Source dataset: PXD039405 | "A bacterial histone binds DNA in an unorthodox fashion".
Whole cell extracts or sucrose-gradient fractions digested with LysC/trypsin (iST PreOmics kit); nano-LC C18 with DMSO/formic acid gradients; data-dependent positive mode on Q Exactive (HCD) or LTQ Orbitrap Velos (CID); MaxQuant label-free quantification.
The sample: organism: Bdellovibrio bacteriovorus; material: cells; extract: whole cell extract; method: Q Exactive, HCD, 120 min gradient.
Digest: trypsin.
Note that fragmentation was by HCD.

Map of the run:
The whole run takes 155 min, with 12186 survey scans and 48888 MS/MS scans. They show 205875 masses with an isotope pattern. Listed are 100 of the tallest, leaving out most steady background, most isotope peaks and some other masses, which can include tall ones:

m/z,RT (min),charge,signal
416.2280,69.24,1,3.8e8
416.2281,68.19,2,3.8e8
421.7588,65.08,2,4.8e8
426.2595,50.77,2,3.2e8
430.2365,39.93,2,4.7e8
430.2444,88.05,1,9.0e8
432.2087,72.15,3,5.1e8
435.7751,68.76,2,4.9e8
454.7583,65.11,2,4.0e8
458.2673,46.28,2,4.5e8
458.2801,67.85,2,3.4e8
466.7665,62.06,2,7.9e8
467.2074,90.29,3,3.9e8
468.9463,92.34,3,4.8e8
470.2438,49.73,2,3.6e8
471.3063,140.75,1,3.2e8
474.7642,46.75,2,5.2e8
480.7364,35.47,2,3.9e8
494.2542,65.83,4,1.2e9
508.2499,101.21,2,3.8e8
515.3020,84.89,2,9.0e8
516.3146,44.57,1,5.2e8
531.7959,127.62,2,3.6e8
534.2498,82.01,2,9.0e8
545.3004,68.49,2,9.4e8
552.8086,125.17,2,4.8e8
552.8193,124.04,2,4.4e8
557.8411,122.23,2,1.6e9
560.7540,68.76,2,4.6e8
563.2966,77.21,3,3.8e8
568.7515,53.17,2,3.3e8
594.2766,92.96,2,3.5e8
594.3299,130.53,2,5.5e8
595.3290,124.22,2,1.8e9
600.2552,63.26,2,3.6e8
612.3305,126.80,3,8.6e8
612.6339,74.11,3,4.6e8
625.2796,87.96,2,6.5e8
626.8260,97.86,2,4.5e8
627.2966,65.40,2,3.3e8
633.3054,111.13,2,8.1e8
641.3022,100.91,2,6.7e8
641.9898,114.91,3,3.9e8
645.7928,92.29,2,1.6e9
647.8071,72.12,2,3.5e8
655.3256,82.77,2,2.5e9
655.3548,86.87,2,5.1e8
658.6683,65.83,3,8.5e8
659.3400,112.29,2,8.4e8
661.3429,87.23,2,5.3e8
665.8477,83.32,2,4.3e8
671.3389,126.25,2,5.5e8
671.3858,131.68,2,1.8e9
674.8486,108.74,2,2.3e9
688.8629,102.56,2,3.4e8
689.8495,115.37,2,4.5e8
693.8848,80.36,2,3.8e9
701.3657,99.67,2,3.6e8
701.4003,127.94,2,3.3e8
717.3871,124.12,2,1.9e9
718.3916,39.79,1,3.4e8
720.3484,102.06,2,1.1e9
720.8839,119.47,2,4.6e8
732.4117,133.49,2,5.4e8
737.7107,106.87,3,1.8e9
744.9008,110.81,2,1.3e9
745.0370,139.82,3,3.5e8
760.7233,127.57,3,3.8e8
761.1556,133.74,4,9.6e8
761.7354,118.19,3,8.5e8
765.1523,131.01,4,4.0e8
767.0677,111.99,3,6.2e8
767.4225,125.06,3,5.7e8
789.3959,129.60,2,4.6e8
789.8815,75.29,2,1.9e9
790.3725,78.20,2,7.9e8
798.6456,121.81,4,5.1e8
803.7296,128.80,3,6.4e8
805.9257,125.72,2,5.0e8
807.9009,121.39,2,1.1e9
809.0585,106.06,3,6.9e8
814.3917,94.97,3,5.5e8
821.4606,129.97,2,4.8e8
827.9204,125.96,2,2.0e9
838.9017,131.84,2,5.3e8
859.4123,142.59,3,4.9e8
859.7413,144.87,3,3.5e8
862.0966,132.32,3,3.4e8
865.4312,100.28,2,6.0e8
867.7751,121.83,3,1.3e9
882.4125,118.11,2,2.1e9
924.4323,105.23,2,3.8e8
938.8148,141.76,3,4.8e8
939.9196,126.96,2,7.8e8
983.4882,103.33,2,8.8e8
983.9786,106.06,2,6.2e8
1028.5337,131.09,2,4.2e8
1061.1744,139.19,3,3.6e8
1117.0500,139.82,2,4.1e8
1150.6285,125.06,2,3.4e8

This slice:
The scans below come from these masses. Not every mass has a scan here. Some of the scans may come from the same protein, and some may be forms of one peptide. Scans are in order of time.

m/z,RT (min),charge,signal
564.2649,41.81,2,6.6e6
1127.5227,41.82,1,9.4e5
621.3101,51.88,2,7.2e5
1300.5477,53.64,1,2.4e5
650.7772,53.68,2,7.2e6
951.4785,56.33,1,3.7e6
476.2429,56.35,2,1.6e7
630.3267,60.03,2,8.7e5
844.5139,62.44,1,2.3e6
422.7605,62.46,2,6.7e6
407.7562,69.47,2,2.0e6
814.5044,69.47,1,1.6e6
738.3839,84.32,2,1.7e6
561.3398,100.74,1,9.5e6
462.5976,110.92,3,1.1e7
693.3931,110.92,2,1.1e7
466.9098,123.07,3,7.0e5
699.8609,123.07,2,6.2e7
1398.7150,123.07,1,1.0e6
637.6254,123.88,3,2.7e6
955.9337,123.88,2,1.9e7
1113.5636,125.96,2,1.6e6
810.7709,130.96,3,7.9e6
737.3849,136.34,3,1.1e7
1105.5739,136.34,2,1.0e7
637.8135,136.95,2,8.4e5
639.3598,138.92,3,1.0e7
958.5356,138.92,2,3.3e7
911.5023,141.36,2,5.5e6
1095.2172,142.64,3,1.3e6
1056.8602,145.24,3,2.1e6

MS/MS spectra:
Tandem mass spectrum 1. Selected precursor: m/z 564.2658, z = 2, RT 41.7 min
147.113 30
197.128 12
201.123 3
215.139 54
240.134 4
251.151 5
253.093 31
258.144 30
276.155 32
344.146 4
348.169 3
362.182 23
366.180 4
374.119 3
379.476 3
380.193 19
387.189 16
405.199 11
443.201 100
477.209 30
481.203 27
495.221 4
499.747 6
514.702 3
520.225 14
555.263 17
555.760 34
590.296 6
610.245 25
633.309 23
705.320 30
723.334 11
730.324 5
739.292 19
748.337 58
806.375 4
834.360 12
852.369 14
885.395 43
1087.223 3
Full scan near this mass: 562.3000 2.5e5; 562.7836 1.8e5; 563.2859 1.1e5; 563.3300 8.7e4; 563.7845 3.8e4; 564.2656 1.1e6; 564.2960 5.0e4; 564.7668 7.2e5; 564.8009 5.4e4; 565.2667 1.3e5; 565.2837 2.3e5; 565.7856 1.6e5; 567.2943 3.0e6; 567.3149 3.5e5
Fragment assignments:
- y1, 147.113
- a2, 215.139
- internal-IH, 251.151
- internal-HD, 253.093
- y2-H2O, 258.144
- y2, 276.155
- internal-DLD, 344.146
- b3-H2O, 362.182
- internal-IHD, 366.180
- internal-DEE, 374.119
- b3, 380.193
- y3-H2O, 387.189
- y3, 405.199
- y7++, 443.201
- b4-H2O, 477.209
- internal-HDLD, 481.203
- b4, 495.221
- y8++, 499.747
- y4, 520.225
- precursor-H2O++, 555.263
- b5-H2O, 590.296
- y5, 633.309
- b6-H2O, 705.320
- b6, 723.334
- y6-H2O, 730.324
- y6, 748.337
- b7-H2O, 834.360
- b7, 852.369
- y7, 885.395
Likeliest peptide: EIHDLDEEK, secure, 99%
Source protein: Uncharacterized protein (Bd1852, Q6MLZ9)

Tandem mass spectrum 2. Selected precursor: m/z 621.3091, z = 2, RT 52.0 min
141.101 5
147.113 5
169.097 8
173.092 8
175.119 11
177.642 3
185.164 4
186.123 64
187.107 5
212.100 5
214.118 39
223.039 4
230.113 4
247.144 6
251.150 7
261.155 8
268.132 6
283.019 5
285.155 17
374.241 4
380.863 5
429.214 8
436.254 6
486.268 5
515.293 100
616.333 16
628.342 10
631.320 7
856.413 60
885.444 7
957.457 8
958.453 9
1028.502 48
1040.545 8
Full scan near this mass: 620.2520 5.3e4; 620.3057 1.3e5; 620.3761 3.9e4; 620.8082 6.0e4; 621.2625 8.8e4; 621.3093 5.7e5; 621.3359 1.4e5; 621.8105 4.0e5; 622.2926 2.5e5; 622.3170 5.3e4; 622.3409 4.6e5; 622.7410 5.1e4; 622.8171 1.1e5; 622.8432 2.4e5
Fragment assignments:
- internal-PA-CO, 141.101
- internal-PA, 169.097
- internal-AT, 173.092
- y1, 175.119
- a2, 186.123
- b2, 214.118
- b3-NH3, 268.132
- b3, 285.155
- y5, 515.293
- y8, 856.413
- y9, 957.457
- y9 isotope, 958.453
- y10, 1028.502
Likeliest peptide: NVATPEDPATAR, probable, 90%
Source protein: Alkane 1-monooxygenase (Bd2197, Q6ML25)

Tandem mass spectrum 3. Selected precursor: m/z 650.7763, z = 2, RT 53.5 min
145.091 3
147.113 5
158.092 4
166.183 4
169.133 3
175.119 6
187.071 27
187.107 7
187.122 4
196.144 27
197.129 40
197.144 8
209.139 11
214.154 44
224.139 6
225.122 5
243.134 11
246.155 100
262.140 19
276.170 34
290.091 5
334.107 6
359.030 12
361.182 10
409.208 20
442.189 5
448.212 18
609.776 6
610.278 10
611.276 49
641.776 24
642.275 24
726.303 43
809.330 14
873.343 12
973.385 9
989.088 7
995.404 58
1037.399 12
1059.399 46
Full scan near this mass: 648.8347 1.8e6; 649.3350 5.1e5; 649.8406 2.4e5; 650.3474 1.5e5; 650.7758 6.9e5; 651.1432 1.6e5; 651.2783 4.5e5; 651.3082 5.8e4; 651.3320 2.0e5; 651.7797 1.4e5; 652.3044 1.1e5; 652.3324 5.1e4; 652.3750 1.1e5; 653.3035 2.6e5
Fragment assignments:
- y1-NH3, 158.092
- y1, 175.119
- internal-GE, 187.071
- a2, 214.154
- b2-H2O, 224.139
- b2-NH3, 225.122
- y2, 246.155
- internal-GEM[Oxidation], 334.107
- y3, 361.182
- y4, 448.212
- y5, 611.276
- precursor-H2O++, 641.776
- precursor-H2O++ isotope, 642.275
- y6, 726.303
- y7, 873.343
- y9-CH4SO, 995.404
- b9-H2O, 1037.399
- y9, 1059.399
Likeliest peptide: QIGEM[Oxidation]DYSDAR, secure, 99%
Source protein: Uncharacterized protein (Bd1852, Q6MLZ9)

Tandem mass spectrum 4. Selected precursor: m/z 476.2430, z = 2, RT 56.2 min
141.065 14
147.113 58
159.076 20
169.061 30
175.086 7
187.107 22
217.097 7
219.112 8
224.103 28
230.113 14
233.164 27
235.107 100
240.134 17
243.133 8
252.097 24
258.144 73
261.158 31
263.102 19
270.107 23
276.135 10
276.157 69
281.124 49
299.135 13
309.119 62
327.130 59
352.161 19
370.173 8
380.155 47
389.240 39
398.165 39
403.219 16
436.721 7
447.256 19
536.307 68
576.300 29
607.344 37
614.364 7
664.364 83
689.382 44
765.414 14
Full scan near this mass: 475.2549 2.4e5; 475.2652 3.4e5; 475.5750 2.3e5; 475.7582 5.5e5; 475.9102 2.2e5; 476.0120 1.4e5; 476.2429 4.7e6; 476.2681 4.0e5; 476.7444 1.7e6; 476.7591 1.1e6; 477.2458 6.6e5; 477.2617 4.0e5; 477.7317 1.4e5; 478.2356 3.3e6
Fragment assignments:
- y1, 147.113
- a2, 159.076
- b2-H2O, 169.061
- internal-AF, 219.112
- internal-TGA, 230.113
- internal-FI-CO, 233.164
- internal-IE, 243.133
- y2-H2O, 258.144
- internal-FI, 261.158
- b3-H2O, 270.107
- internal-GAF, 276.135
- y2, 276.157
- b4-H2O, 327.130
- y3, 389.240
- b5-H2O, 398.165
- y4, 536.307
- y5, 607.344
- y6, 664.364
- y7, 765.414
Likeliest peptide: EGTGAFIEK, secure, 99%
Source protein: Uncharacterized protein (Bd1852, Q6MLZ9)

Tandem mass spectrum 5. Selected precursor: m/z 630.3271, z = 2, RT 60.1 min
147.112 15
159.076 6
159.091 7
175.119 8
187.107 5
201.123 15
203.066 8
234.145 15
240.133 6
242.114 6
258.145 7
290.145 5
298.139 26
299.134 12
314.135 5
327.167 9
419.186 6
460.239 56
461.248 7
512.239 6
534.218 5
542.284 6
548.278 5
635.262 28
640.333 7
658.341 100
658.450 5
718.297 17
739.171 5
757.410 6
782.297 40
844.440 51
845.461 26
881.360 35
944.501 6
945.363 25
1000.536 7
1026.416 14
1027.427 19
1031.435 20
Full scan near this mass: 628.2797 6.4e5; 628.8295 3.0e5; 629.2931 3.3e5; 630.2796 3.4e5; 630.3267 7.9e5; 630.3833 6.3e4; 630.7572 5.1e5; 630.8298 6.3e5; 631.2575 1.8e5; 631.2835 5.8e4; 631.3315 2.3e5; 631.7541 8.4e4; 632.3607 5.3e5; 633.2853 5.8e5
Fragment assignments:
- y1, 147.112
- b2, 159.076
- internal-VS, 187.107
- b3-H2O, 242.114
- y2-H2O, 258.145
- b4-H2O, 299.134
- internal-PSE, 314.135
- y4, 460.239
- y11-H2O++, 542.284
- y6-H2O, 640.333
- y6, 658.341
- y7, 757.410
- y8, 844.440
- y10, 1000.536
Likeliest peptide: ASTGVSVPTPSEK, secure, 99%
Source protein: Uncharacterized protein (Bd0027, Q6MRP8)
Likely interfering peptide: DSLYM[Oxidation]TDEDR [z=2] - y1 175.119, b2 203.066, y2 290.145, y3 419.186, y4 534.218, y5 635.262, y6 782.297, y7 945.363

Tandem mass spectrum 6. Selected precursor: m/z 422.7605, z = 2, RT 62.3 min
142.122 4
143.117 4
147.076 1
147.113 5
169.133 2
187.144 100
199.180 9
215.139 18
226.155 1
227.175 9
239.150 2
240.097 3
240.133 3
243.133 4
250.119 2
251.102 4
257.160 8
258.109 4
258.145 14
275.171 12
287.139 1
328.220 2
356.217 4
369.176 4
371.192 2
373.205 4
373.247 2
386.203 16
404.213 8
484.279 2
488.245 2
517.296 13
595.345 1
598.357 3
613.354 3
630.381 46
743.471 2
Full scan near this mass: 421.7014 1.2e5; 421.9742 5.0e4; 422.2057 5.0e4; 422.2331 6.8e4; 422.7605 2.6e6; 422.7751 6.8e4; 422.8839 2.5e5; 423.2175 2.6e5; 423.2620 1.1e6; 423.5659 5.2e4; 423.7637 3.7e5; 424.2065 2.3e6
Fragment assignments:
- y1, 147.113
- a2, 187.144
- internal-IL-CO, 199.180
- b2, 215.139
- internal-IL, 227.175
- internal-EQ-H2O, 240.097
- internal-LE, 243.133
- y2-H2O, 257.160
- internal-EQ, 258.109
- y2-NH3, 258.145
- y2, 275.171
- b3, 328.220
- internal-LLE, 356.217
- internal-LEQ, 371.192
- y3-H2O, 386.203
- y3, 404.213
- internal-LLEQ, 484.279
- y4, 517.296
- y5-NH3, 613.354
- y5, 630.381
- y6, 743.471
Likeliest peptide: TILLEQK, secure, 99%
Source protein: Uncharacterized protein (Bd1852, Q6MLZ9)

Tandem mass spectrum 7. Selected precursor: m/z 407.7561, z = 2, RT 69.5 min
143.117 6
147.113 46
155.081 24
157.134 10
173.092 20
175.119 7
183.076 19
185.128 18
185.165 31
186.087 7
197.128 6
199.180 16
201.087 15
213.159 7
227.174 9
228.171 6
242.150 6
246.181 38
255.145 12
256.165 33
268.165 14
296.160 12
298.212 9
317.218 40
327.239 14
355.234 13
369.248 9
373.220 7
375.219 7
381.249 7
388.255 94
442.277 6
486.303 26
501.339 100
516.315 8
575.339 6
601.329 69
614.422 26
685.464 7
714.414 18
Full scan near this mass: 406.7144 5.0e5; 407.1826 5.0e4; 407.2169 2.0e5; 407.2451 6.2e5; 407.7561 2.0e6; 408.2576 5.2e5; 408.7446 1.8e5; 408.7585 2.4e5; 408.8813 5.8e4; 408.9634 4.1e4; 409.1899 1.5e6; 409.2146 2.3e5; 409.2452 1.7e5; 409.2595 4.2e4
Fragment assignments:
- y1, 147.113
- internal-AI-CO, 157.134
- a2, 173.092
- b2-H2O, 183.076
- internal-AI, 185.128
- internal-IL-CO, 199.180
- b2, 201.087
- internal-IL, 227.174
- y2-H2O, 228.171
- internal-AAV, 242.150
- y2, 246.181
- internal-LAA, 256.165
- b3-H2O, 296.160
- internal-AIL, 298.212
- y3, 317.218
- internal-LAAV, 355.234
- internal-AILA, 369.248
- y4, 388.255
- y5, 501.339
- y6, 614.422
- y7, 685.464
Likeliest peptide: EAILAAVK, probable, 90%
Likely interfering peptide: VLDITPR [z=2] - y1 175.119, b2 213.159, y3 373.220, y4 486.303, y5 601.329, y6 714.414

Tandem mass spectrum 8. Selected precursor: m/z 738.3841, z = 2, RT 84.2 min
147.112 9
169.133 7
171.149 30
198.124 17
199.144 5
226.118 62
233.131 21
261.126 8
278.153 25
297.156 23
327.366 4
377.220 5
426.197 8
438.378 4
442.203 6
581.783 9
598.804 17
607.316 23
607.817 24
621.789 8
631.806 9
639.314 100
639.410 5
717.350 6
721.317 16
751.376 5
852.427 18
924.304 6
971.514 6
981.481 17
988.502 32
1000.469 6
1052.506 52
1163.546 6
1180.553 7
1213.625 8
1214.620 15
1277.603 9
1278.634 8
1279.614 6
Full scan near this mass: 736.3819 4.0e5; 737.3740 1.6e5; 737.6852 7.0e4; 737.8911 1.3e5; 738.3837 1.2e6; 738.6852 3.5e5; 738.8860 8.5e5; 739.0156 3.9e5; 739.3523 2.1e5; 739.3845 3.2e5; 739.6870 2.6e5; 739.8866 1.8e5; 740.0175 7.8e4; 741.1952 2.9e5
Fragment assignments:
- y1, 147.112
- a2, 171.149
- internal-PQ-CO, 198.124
- b2, 199.144
- internal-PQ, 226.118
- y2-NH3, 261.126
- y2, 278.153
- internal-PQA, 297.156
- y3, 377.220
- internal-PQAE, 426.197
- y10-H2O++, 581.783
- b6-NH3, 607.316
- y11++, 639.314
- y7, 852.427
- y8, 981.481
- y9, 1052.506
- y10-NH3, 1163.546
- y10, 1180.553
- y11-CH4SO, 1213.625
- y11, 1277.603
Likeliest peptide: VVPQAELM[Oxidation]NTVMK, secure, 99%
Source protein: Uncharacterized protein (Bd1852, Q6MLZ9)

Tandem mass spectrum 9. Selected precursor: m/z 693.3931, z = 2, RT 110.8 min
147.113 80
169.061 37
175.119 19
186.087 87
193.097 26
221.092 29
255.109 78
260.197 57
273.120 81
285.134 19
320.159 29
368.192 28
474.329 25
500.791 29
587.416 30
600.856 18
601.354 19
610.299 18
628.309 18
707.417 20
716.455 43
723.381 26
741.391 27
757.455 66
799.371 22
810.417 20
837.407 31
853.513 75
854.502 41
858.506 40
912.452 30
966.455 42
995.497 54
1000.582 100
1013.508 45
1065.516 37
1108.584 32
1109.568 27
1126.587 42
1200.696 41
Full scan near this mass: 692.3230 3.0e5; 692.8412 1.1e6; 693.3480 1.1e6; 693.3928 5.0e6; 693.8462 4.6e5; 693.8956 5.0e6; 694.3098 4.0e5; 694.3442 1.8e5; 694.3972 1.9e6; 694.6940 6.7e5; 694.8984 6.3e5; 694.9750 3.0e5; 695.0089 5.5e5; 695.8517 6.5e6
Fragment assignments:
- y1, 147.113
- b2-NH3, 169.061
- b2, 186.087
- b3-H2O, 255.109
- y2, 260.197
- b3, 273.120
- internal-FH, 285.134
- b4-H2O, 368.192
- y4, 474.329
- y8++, 500.791
- y5, 587.416
- y10++, 600.856
- y10++ isotope, 601.354
- y6, 716.455
- b7, 799.371
- y7, 853.513
- b8, 912.452
- b9-H2O, 995.497
- y8, 1000.582
- b9, 1013.508
- b10-H2O, 1108.584
- b10-NH3, 1109.568
- b10, 1126.587
- y10, 1200.696
Likeliest peptide: GQSIFHELTLLK, secure, 99%
Source protein: Uncharacterized protein (Bd1852, Q6MLZ9)

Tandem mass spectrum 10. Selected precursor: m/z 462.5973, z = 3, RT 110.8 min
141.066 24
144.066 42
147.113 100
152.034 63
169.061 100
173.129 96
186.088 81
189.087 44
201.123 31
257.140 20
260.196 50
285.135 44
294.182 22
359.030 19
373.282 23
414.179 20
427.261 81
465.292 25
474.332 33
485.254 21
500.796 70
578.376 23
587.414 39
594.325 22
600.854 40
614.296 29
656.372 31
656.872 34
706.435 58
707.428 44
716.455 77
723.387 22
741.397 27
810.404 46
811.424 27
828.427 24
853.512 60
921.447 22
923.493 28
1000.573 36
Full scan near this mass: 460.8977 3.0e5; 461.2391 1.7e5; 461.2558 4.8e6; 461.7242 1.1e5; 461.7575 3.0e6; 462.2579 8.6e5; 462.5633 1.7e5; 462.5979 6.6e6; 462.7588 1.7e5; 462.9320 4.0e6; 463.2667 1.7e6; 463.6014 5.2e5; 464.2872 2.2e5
The same neutral mass as scan 9, in a different charge state and at about the same time. Shared peaks include that scan's y1, y2, y4, y5, y6, y7, y8++ and y10++.
Fragment assignments:
- y1, 147.113
- b2-NH3, 169.061
- internal-SI-CO, 173.129
- b2, 186.088
- internal-SI, 201.123
- internal-FH-CO, 257.140
- y2, 260.196
- internal-FH, 285.135
- y3, 373.282
- internal-FHE, 414.179
- y7++, 427.261
- y4, 474.332
- internal-SIFH, 485.254
- y8++, 500.796
- y5, 587.414
- y10++, 600.854
- y11-NH3++, 656.372
- y11-NH3++ isotope, 656.872
- y6, 716.455
- y7, 853.512
Likeliest peptide: GQSIFHELTLLK, secure, 99%
Source protein: Uncharacterized protein (Bd1852, Q6MLZ9)

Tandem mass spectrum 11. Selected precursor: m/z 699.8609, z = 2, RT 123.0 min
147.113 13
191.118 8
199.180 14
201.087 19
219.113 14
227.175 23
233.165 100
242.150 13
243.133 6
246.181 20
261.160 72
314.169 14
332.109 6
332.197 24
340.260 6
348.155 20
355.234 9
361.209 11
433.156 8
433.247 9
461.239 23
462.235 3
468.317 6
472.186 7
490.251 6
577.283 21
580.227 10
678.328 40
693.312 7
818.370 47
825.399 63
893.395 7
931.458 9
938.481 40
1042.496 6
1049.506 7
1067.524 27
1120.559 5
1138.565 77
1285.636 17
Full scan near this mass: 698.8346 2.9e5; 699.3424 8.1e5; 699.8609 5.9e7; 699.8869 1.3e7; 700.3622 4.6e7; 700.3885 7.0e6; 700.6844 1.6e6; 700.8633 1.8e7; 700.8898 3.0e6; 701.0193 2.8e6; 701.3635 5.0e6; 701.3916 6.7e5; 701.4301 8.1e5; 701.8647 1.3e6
Fragment assignments:
- y1, 147.113
- internal-FA-CO, 191.118
- internal-AE, 201.087
- internal-FA, 219.113
- a2, 233.165
- internal-EL, 243.133
- y2, 246.181
- b2, 261.160
- internal-AEL, 314.169
- internal-SED, 332.109
- b3, 332.197
- internal-FAE, 348.155
- y3, 361.209
- internal-TSED, 433.156
- a4, 433.247
- b4, 461.239
- y4, 490.251
- y5, 577.283
- y6, 678.328
- y7, 825.399
- y8, 938.481
- y9-H2O, 1049.506
- y9, 1067.524
- y10-H2O, 1120.559
- y10, 1138.565
- y11, 1285.636
Likeliest peptide: IFAELFTSEDVK, secure, 99%
Source protein: Uncharacterized protein (Bd1852, Q6MLZ9)
Likely interfering peptide: ILIQLPGMADAEK [z=2] - b2 227.175, b3 340.260, b4 468.317, y8 818.370, y9 931.458

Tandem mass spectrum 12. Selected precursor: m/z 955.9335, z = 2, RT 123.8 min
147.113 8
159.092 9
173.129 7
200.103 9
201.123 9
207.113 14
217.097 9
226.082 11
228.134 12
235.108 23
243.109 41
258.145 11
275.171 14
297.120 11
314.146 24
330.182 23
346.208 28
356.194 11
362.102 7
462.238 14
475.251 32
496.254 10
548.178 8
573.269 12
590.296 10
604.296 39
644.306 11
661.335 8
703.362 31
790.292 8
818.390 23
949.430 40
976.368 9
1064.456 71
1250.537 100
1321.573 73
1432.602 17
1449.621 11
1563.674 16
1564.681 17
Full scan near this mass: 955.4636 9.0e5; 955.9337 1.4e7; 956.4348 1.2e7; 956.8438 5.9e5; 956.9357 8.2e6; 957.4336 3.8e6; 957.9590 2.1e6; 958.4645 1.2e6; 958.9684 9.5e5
Fragment assignments:
- y1, 147.113
- imm W, 159.092
- internal-SI-CO, 173.129
- internal-QA, 200.103
- internal-SI, 201.123
- a2, 207.113
- b2-H2O, 217.097
- internal-IN, 228.134
- b2, 235.108
- internal-NQ, 243.109
- y2-NH3, 258.145
- y2, 275.171
- internal-NQA, 314.146
- b3-H2O, 330.182
- y3, 346.208
- internal-INQ, 356.194
- internal-DMD, 362.102
- b4, 462.238
- y4, 475.251
- internal-WDMD, 548.178
- b5-NH3, 573.269
- b5, 590.296
- y5, 604.296
- b6-NH3, 644.306
- b6, 661.335
- y6, 703.362
- y7, 818.390
- y8, 949.430
- y9, 1064.456
- y10, 1250.537
- y11, 1321.573
- y12-NH3, 1432.602
- y12, 1449.621
- y13, 1563.674
- y13 isotope, 1564.681
Likeliest peptide: FSINQAWDMDVEEAQK, secure, 99%
Source protein: Uncharacterized protein (Bd1852, Q6MLZ9)

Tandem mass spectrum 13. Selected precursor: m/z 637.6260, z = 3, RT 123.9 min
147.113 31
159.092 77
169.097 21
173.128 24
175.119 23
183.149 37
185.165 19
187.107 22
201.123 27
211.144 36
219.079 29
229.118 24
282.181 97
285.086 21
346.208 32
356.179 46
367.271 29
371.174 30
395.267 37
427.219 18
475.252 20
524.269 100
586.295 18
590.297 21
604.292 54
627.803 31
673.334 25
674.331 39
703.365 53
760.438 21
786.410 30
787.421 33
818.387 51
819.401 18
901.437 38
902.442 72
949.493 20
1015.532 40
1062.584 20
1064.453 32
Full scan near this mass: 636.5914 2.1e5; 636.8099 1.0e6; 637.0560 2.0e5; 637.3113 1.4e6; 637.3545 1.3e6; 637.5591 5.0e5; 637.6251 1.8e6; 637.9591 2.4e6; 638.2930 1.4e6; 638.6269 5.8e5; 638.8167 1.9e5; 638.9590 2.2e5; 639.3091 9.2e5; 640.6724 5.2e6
The same neutral mass as scan 12, in a different charge state and at about the same time. Shared peaks include scan 12's b5, y1, y3, y4, y5, y6, y7 and y9.
Fragment assignments:
- y1, 147.113
- imm W, 159.092
- y3, 346.208
- y4, 475.252
- b5, 590.297
- y5, 604.292
- y6, 703.365
- y7, 818.387
- y9, 1064.453
Likeliest peptide: FSINQAWDMDVEEAQK, secure, 99%
Source protein: Uncharacterized protein (Bd1852, Q6MLZ9)

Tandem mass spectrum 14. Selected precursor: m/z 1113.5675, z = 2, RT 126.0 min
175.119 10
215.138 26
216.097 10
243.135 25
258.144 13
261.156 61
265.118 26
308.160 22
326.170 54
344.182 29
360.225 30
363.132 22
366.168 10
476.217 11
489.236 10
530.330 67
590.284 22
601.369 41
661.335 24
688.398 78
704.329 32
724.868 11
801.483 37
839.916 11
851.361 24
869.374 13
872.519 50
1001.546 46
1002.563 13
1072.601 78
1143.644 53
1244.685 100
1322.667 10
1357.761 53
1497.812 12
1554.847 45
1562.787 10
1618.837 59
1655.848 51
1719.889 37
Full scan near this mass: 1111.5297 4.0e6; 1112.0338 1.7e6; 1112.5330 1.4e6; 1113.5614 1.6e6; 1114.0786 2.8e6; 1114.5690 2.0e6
Fragment assignments:
- a2, 215.138
- internal-TGG, 216.097
- b2, 243.135
- y2, 261.156
- internal-TY, 265.118
- b3-H2O, 326.170
- b3, 344.182
- y3, 360.225
- internal-TGGM[Oxidation], 363.132
- internal-TYT, 366.168
- b4-H2O, 489.236
- y5, 530.330
- b5-H2O, 590.284
- y6, 601.369
- y7, 688.398
- b7-H2O, 704.329
- y8, 801.483
- b8-H2O, 851.361
- b8, 869.374
- y9, 872.519
- y11, 1072.601
- y12, 1143.644
- y13, 1244.685
- y14, 1357.761
- y17-CH4SO, 1554.847
- y17, 1618.837
- y18, 1719.889
Likeliest peptide: ELTYTGGM[Oxidation]ITAAEALSAGLVNK, secure, 99%
Source protein: Uncharacterized protein (Bd1852, Q6MLZ9)

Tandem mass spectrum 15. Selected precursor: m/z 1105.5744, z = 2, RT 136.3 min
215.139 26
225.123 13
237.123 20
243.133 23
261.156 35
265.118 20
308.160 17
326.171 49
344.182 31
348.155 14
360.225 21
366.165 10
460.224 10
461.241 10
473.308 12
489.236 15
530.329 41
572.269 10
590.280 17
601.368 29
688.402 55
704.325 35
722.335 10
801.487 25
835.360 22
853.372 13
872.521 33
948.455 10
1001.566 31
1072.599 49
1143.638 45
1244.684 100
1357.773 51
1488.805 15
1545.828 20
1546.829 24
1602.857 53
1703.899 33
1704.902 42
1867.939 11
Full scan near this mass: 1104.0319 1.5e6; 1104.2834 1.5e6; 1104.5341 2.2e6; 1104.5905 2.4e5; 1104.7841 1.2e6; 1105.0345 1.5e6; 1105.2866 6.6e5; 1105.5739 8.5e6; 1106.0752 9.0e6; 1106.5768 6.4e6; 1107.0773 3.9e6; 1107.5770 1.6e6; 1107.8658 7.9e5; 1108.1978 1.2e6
Compared with scan 14, the neutral mass is about 15.99 Da lighter. Shared peaks include scan 14's y6, y7, y8, y9, y11, y12, y13 and y14. Moved by the same mass: that scan's b8 to 853.372, y17 to 1602.857, y18 to 1703.899.
Fragment assignments:
- a2, 215.139
- b2-H2O, 225.123
- internal-TY-CO, 237.123
- b2, 243.133
- y2, 261.156
- internal-TY, 265.118
- b3-H2O, 326.171
- b3, 344.182
- internal-TYT-H2O, 348.155
- y3, 360.225
- internal-TYT, 366.165
- y4, 473.308
- b4-H2O, 489.236
- y5, 530.329
- b5-H2O, 590.280
- y6, 601.368
- y7, 688.402
- b7-H2O, 704.325
- b7, 722.335
- y8, 801.487
- b8-H2O, 835.360
- b8, 853.372
- y9, 872.521
- b9-H2O, 948.455
- y10, 1001.566
- y11, 1072.599
- y12, 1143.638
- y13, 1244.684
- y14, 1357.773
- y15, 1488.805
- y16, 1545.828
- y16 isotope, 1546.829
- y17, 1602.857
- y18, 1703.899
- y18 isotope, 1704.902
Likeliest peptide: ELTYTGGMITAAEALSAGLVNK, secure, 99%
Source protein: Uncharacterized protein (Bd1852, Q6MLZ9)

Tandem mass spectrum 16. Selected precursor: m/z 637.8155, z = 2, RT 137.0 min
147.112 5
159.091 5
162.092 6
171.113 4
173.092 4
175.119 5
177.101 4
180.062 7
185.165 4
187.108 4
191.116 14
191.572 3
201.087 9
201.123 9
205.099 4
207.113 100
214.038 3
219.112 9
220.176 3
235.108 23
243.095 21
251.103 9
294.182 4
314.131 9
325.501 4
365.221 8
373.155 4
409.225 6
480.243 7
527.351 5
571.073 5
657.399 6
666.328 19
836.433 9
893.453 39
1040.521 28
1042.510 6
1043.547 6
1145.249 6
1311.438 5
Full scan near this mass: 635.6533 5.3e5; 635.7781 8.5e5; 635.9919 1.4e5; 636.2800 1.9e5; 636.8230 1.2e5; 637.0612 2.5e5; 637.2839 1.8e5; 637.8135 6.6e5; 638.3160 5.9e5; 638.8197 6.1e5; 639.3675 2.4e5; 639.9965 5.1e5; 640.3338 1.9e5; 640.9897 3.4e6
Fragment assignments:
- y1, 147.112
- imm W, 159.091
- internal-GL, 171.113
- internal-FG-CO, 177.101
- internal-AF-CO, 191.116
- internal-FG, 205.099
- a2, 207.113
- internal-AF, 219.112
- b2, 235.108
- y2, 294.182
- y3, 365.221
- y4, 480.243
- y5, 666.328
- y7, 836.433
- y8, 893.453
- y9, 1040.521
Likeliest peptide: SFFGGLWDAFK, secure, 99%
Source protein: Alkane 1-monooxygenase (Bd2197, Q6ML25)

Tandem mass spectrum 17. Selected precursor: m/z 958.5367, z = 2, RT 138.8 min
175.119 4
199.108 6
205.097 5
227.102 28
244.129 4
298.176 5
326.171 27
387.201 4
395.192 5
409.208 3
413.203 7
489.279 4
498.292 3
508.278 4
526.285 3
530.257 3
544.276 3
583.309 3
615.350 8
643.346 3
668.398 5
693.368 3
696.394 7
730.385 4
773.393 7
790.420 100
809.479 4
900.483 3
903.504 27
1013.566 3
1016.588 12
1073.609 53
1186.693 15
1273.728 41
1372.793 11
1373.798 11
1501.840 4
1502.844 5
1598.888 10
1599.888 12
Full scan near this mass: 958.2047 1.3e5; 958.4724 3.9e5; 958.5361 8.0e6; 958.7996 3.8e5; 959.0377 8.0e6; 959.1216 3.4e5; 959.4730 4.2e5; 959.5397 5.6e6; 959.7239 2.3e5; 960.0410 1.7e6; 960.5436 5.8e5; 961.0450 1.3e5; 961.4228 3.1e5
Fragment assignments:
- y1, 175.119
- internal-PE-CO, 199.108
- b2, 205.097
- internal-PE, 227.102
- internal-PEV, 326.171
- internal-PEVS, 413.203
- y5, 489.279
- internal-PEVSL, 526.285
- b5, 544.276
- internal-PEVSLG, 583.309
- a6, 615.350
- b6, 643.346
- y7, 693.368
- y8-NH3, 773.393
- y8, 790.420
- b9, 900.483
- y9, 903.504
- b10, 1013.566
- y10, 1016.588
- y11, 1073.609
- y12, 1186.693
- y13, 1273.728
- y14, 1372.793
- y14 isotope, 1373.798
- y15, 1501.840
- y15 isotope, 1502.844
- y16, 1598.888
- y16 isotope, 1599.888
Likeliest peptide: FGLPEVSLGLIPGFGGTVR, secure, 99%
Source protein: Uncharacterized protein (Bd1852, Q6MLZ9)

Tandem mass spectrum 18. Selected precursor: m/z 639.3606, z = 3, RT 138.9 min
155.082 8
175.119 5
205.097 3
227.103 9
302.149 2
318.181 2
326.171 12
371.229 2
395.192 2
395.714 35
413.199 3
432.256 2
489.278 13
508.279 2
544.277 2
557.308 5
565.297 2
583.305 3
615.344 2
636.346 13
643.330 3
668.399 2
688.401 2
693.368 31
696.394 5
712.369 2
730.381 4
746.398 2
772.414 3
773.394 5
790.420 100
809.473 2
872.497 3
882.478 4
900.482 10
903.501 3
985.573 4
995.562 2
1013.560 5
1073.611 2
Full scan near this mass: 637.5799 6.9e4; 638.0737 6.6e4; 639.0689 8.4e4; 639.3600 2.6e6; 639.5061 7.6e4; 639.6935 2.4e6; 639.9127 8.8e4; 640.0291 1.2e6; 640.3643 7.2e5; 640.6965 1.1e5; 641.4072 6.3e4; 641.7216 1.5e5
The same neutral mass as scan 17, in a different charge state and at about the same time. The peaks in common include scan 17's b9, b10, y1, y5, y7, y8, y9 and y11.
Fragment assignments:
- internal-PG, 155.082
- y1, 175.119
- b2, 205.097
- internal-PE, 227.103
- internal-PGF, 302.149
- b3, 318.181
- internal-PEV, 326.171
- internal-SLGL, 371.229
- y8++, 395.714
- y4, 432.256
- y5, 489.278
- b5, 544.277
- internal-PEVSLG, 583.305
- y6, 636.346
- y7, 693.368
- b7-H2O, 712.369
- b7, 730.381
- y8-H2O, 772.414
- y8-NH3, 773.394
- y8, 790.420
- b9-H2O, 882.478
- b9, 900.482
- y9, 903.501
- a10, 985.573
- b10-H2O, 995.562
- b10, 1013.560
- y11, 1073.611
Likeliest peptide: FGLPEVSLGLIPGFGGTVR, secure, 99%
Source protein: Uncharacterized protein (Bd1852, Q6MLZ9)

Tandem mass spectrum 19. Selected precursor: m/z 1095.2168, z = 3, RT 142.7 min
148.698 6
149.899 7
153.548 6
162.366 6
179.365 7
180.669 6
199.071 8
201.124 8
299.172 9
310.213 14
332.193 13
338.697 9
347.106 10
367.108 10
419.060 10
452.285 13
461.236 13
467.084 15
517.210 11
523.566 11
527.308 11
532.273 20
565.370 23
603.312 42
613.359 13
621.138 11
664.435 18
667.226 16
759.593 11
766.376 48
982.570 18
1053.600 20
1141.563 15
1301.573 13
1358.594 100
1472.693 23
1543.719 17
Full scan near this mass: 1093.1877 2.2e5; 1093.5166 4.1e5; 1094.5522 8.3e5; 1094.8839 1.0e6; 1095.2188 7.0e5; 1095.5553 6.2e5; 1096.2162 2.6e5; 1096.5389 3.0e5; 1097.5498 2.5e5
Fragment assignments:
- y2-NH3, 201.124
- internal-ALGG, 299.172
- b3, 310.213
- y3, 332.193
- internal-PVIAA, 452.285
- y4, 461.236
- y5, 532.273
- b6, 565.370
- y6, 603.312
- b7, 664.435
- y7, 766.376
- b10, 982.570
- b11, 1053.600
- y10, 1141.563
- y11, 1301.573
- y12, 1358.594
Likeliest peptide: IPVIAAVNGFALGGGC[Carbamidomethyl]ELALGC[Carbamidomethyl]DFIYAAENAK as its M+2 isotope, probable, 90%
Source protein: Uncharacterized protein (Bd1852, Q6MLZ9)

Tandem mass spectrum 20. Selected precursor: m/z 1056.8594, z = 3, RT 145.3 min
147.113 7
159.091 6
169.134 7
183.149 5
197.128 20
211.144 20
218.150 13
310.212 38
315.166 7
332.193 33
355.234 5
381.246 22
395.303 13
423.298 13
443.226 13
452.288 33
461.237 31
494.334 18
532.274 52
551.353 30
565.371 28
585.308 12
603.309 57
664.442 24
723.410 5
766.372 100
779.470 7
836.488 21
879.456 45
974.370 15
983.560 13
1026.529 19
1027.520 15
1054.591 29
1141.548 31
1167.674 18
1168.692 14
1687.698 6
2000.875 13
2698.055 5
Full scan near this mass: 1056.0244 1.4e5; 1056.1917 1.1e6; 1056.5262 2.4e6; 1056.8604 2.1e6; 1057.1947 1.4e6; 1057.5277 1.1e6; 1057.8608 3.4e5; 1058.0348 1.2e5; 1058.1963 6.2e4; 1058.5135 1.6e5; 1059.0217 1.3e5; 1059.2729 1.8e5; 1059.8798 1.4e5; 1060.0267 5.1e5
Fragment assignments:
- y1, 147.113
- a2, 169.134
- b2, 197.128
- y2, 218.150
- b3, 310.212
- y3-NH3, 315.166
- y3, 332.193
- internal-VIAA, 355.234
- b4, 381.246
- y4-H2O, 443.226
- b5, 452.288
- y4, 461.237
- y5, 532.274
- b6, 551.353
- y6-H2O, 585.308
- y6, 603.309
- y7, 766.372
- y8, 879.456
- y9, 1026.529
- y10, 1141.548
Likeliest peptide: PVIAAVNGFALGGGC[Carbamidomethyl]ELALGC[Carbamidomethyl]DFIYAAENAK, secure, 98%
Source protein: Uncharacterized protein (Bd1852, Q6MLZ9)

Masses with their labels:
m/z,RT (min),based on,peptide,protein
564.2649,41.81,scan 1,EIHDLDEEK,Uncharacterized protein (Q6MLZ9)
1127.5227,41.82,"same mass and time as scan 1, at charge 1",EIHDLDEEK,Uncharacterized protein (Q6MLZ9)
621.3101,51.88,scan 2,NVATPEDPATAR,Alkane 1-monooxygenase (Q6ML25)
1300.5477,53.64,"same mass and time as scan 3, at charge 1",QIGEM[Oxidation]DYSDAR,Uncharacterized protein (Q6MLZ9)
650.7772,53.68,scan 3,QIGEM[Oxidation]DYSDAR,Uncharacterized protein (Q6MLZ9)
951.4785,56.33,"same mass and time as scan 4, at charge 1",EGTGAFIEK,Uncharacterized protein (Q6MLZ9)
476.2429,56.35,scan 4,EGTGAFIEK,Uncharacterized protein (Q6MLZ9)
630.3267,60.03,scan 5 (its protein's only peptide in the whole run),ASTGVSVPTPSEK,Uncharacterized protein (Q6MRP8) (rests on one peptide)
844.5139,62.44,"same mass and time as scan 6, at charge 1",TILLEQK,Uncharacterized protein (Q6MLZ9)
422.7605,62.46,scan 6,TILLEQK,Uncharacterized protein (Q6MLZ9)
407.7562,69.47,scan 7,EAILAAVK,-
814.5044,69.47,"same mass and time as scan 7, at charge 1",EAILAAVK,-
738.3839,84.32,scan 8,VVPQAELM[Oxidation]NTVMK,Uncharacterized protein (Q6MLZ9)
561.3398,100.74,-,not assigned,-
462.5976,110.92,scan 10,GQSIFHELTLLK,Uncharacterized protein (Q6MLZ9)
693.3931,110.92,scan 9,GQSIFHELTLLK,Uncharacterized protein (Q6MLZ9)
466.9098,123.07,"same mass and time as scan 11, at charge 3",IFAELFTSEDVK,Uncharacterized protein (Q6MLZ9)
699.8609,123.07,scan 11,IFAELFTSEDVK,Uncharacterized protein (Q6MLZ9)
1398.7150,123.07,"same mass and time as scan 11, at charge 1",IFAELFTSEDVK,Uncharacterized protein (Q6MLZ9)
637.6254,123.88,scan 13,FSINQAWDMDVEEAQK,Uncharacterized protein (Q6MLZ9)
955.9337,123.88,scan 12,FSINQAWDMDVEEAQK,Uncharacterized protein (Q6MLZ9)
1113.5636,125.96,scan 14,ELTYTGGM[Oxidation]ITAAEALSAGLVNK,Uncharacterized protein (Q6MLZ9)
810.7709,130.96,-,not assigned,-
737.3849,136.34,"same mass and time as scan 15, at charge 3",ELTYTGGMITAAEALSAGLVNK,Uncharacterized protein (Q6MLZ9)
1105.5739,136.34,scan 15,ELTYTGGMITAAEALSAGLVNK,Uncharacterized protein (Q6MLZ9)
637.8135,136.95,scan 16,SFFGGLWDAFK,Alkane 1-monooxygenase (Q6ML25)
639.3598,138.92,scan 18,FGLPEVSLGLIPGFGGTVR,Uncharacterized protein (Q6MLZ9)
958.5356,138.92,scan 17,FGLPEVSLGLIPGFGGTVR,Uncharacterized protein (Q6MLZ9)
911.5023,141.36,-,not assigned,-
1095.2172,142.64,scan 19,IPVIAAVNGFALGGGC[Carbamidomethyl]ELALGC[Carbamidomethyl]DFIYAAENAK as its M+2 isotope,Uncharacterized protein (Q6MLZ9)
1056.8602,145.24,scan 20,PVIAAVNGFALGGGC[Carbamidomethyl]ELALGC[Carbamidomethyl]DFIYAAENAK,Uncharacterized protein (Q6MLZ9)

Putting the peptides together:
- Scans 1, 3, 4, 6, 8, 9, 10, 11, 12, 13, 14, 15, 17, 18, 19 and 20: 12 peptides of Uncharacterized protein (Bd1852, Q6MLZ9). These scans cover residues 7-13, 45-55, 75-83, 91-153, 165-199, 217-232 and 237-257 of its 265 residues.
- Scans 2 and 16: 2 peptides of Alkane 1-monooxygenase (Bd2197, Q6ML25). These scans cover residues 151-162 and 174-184 of its 340 residues.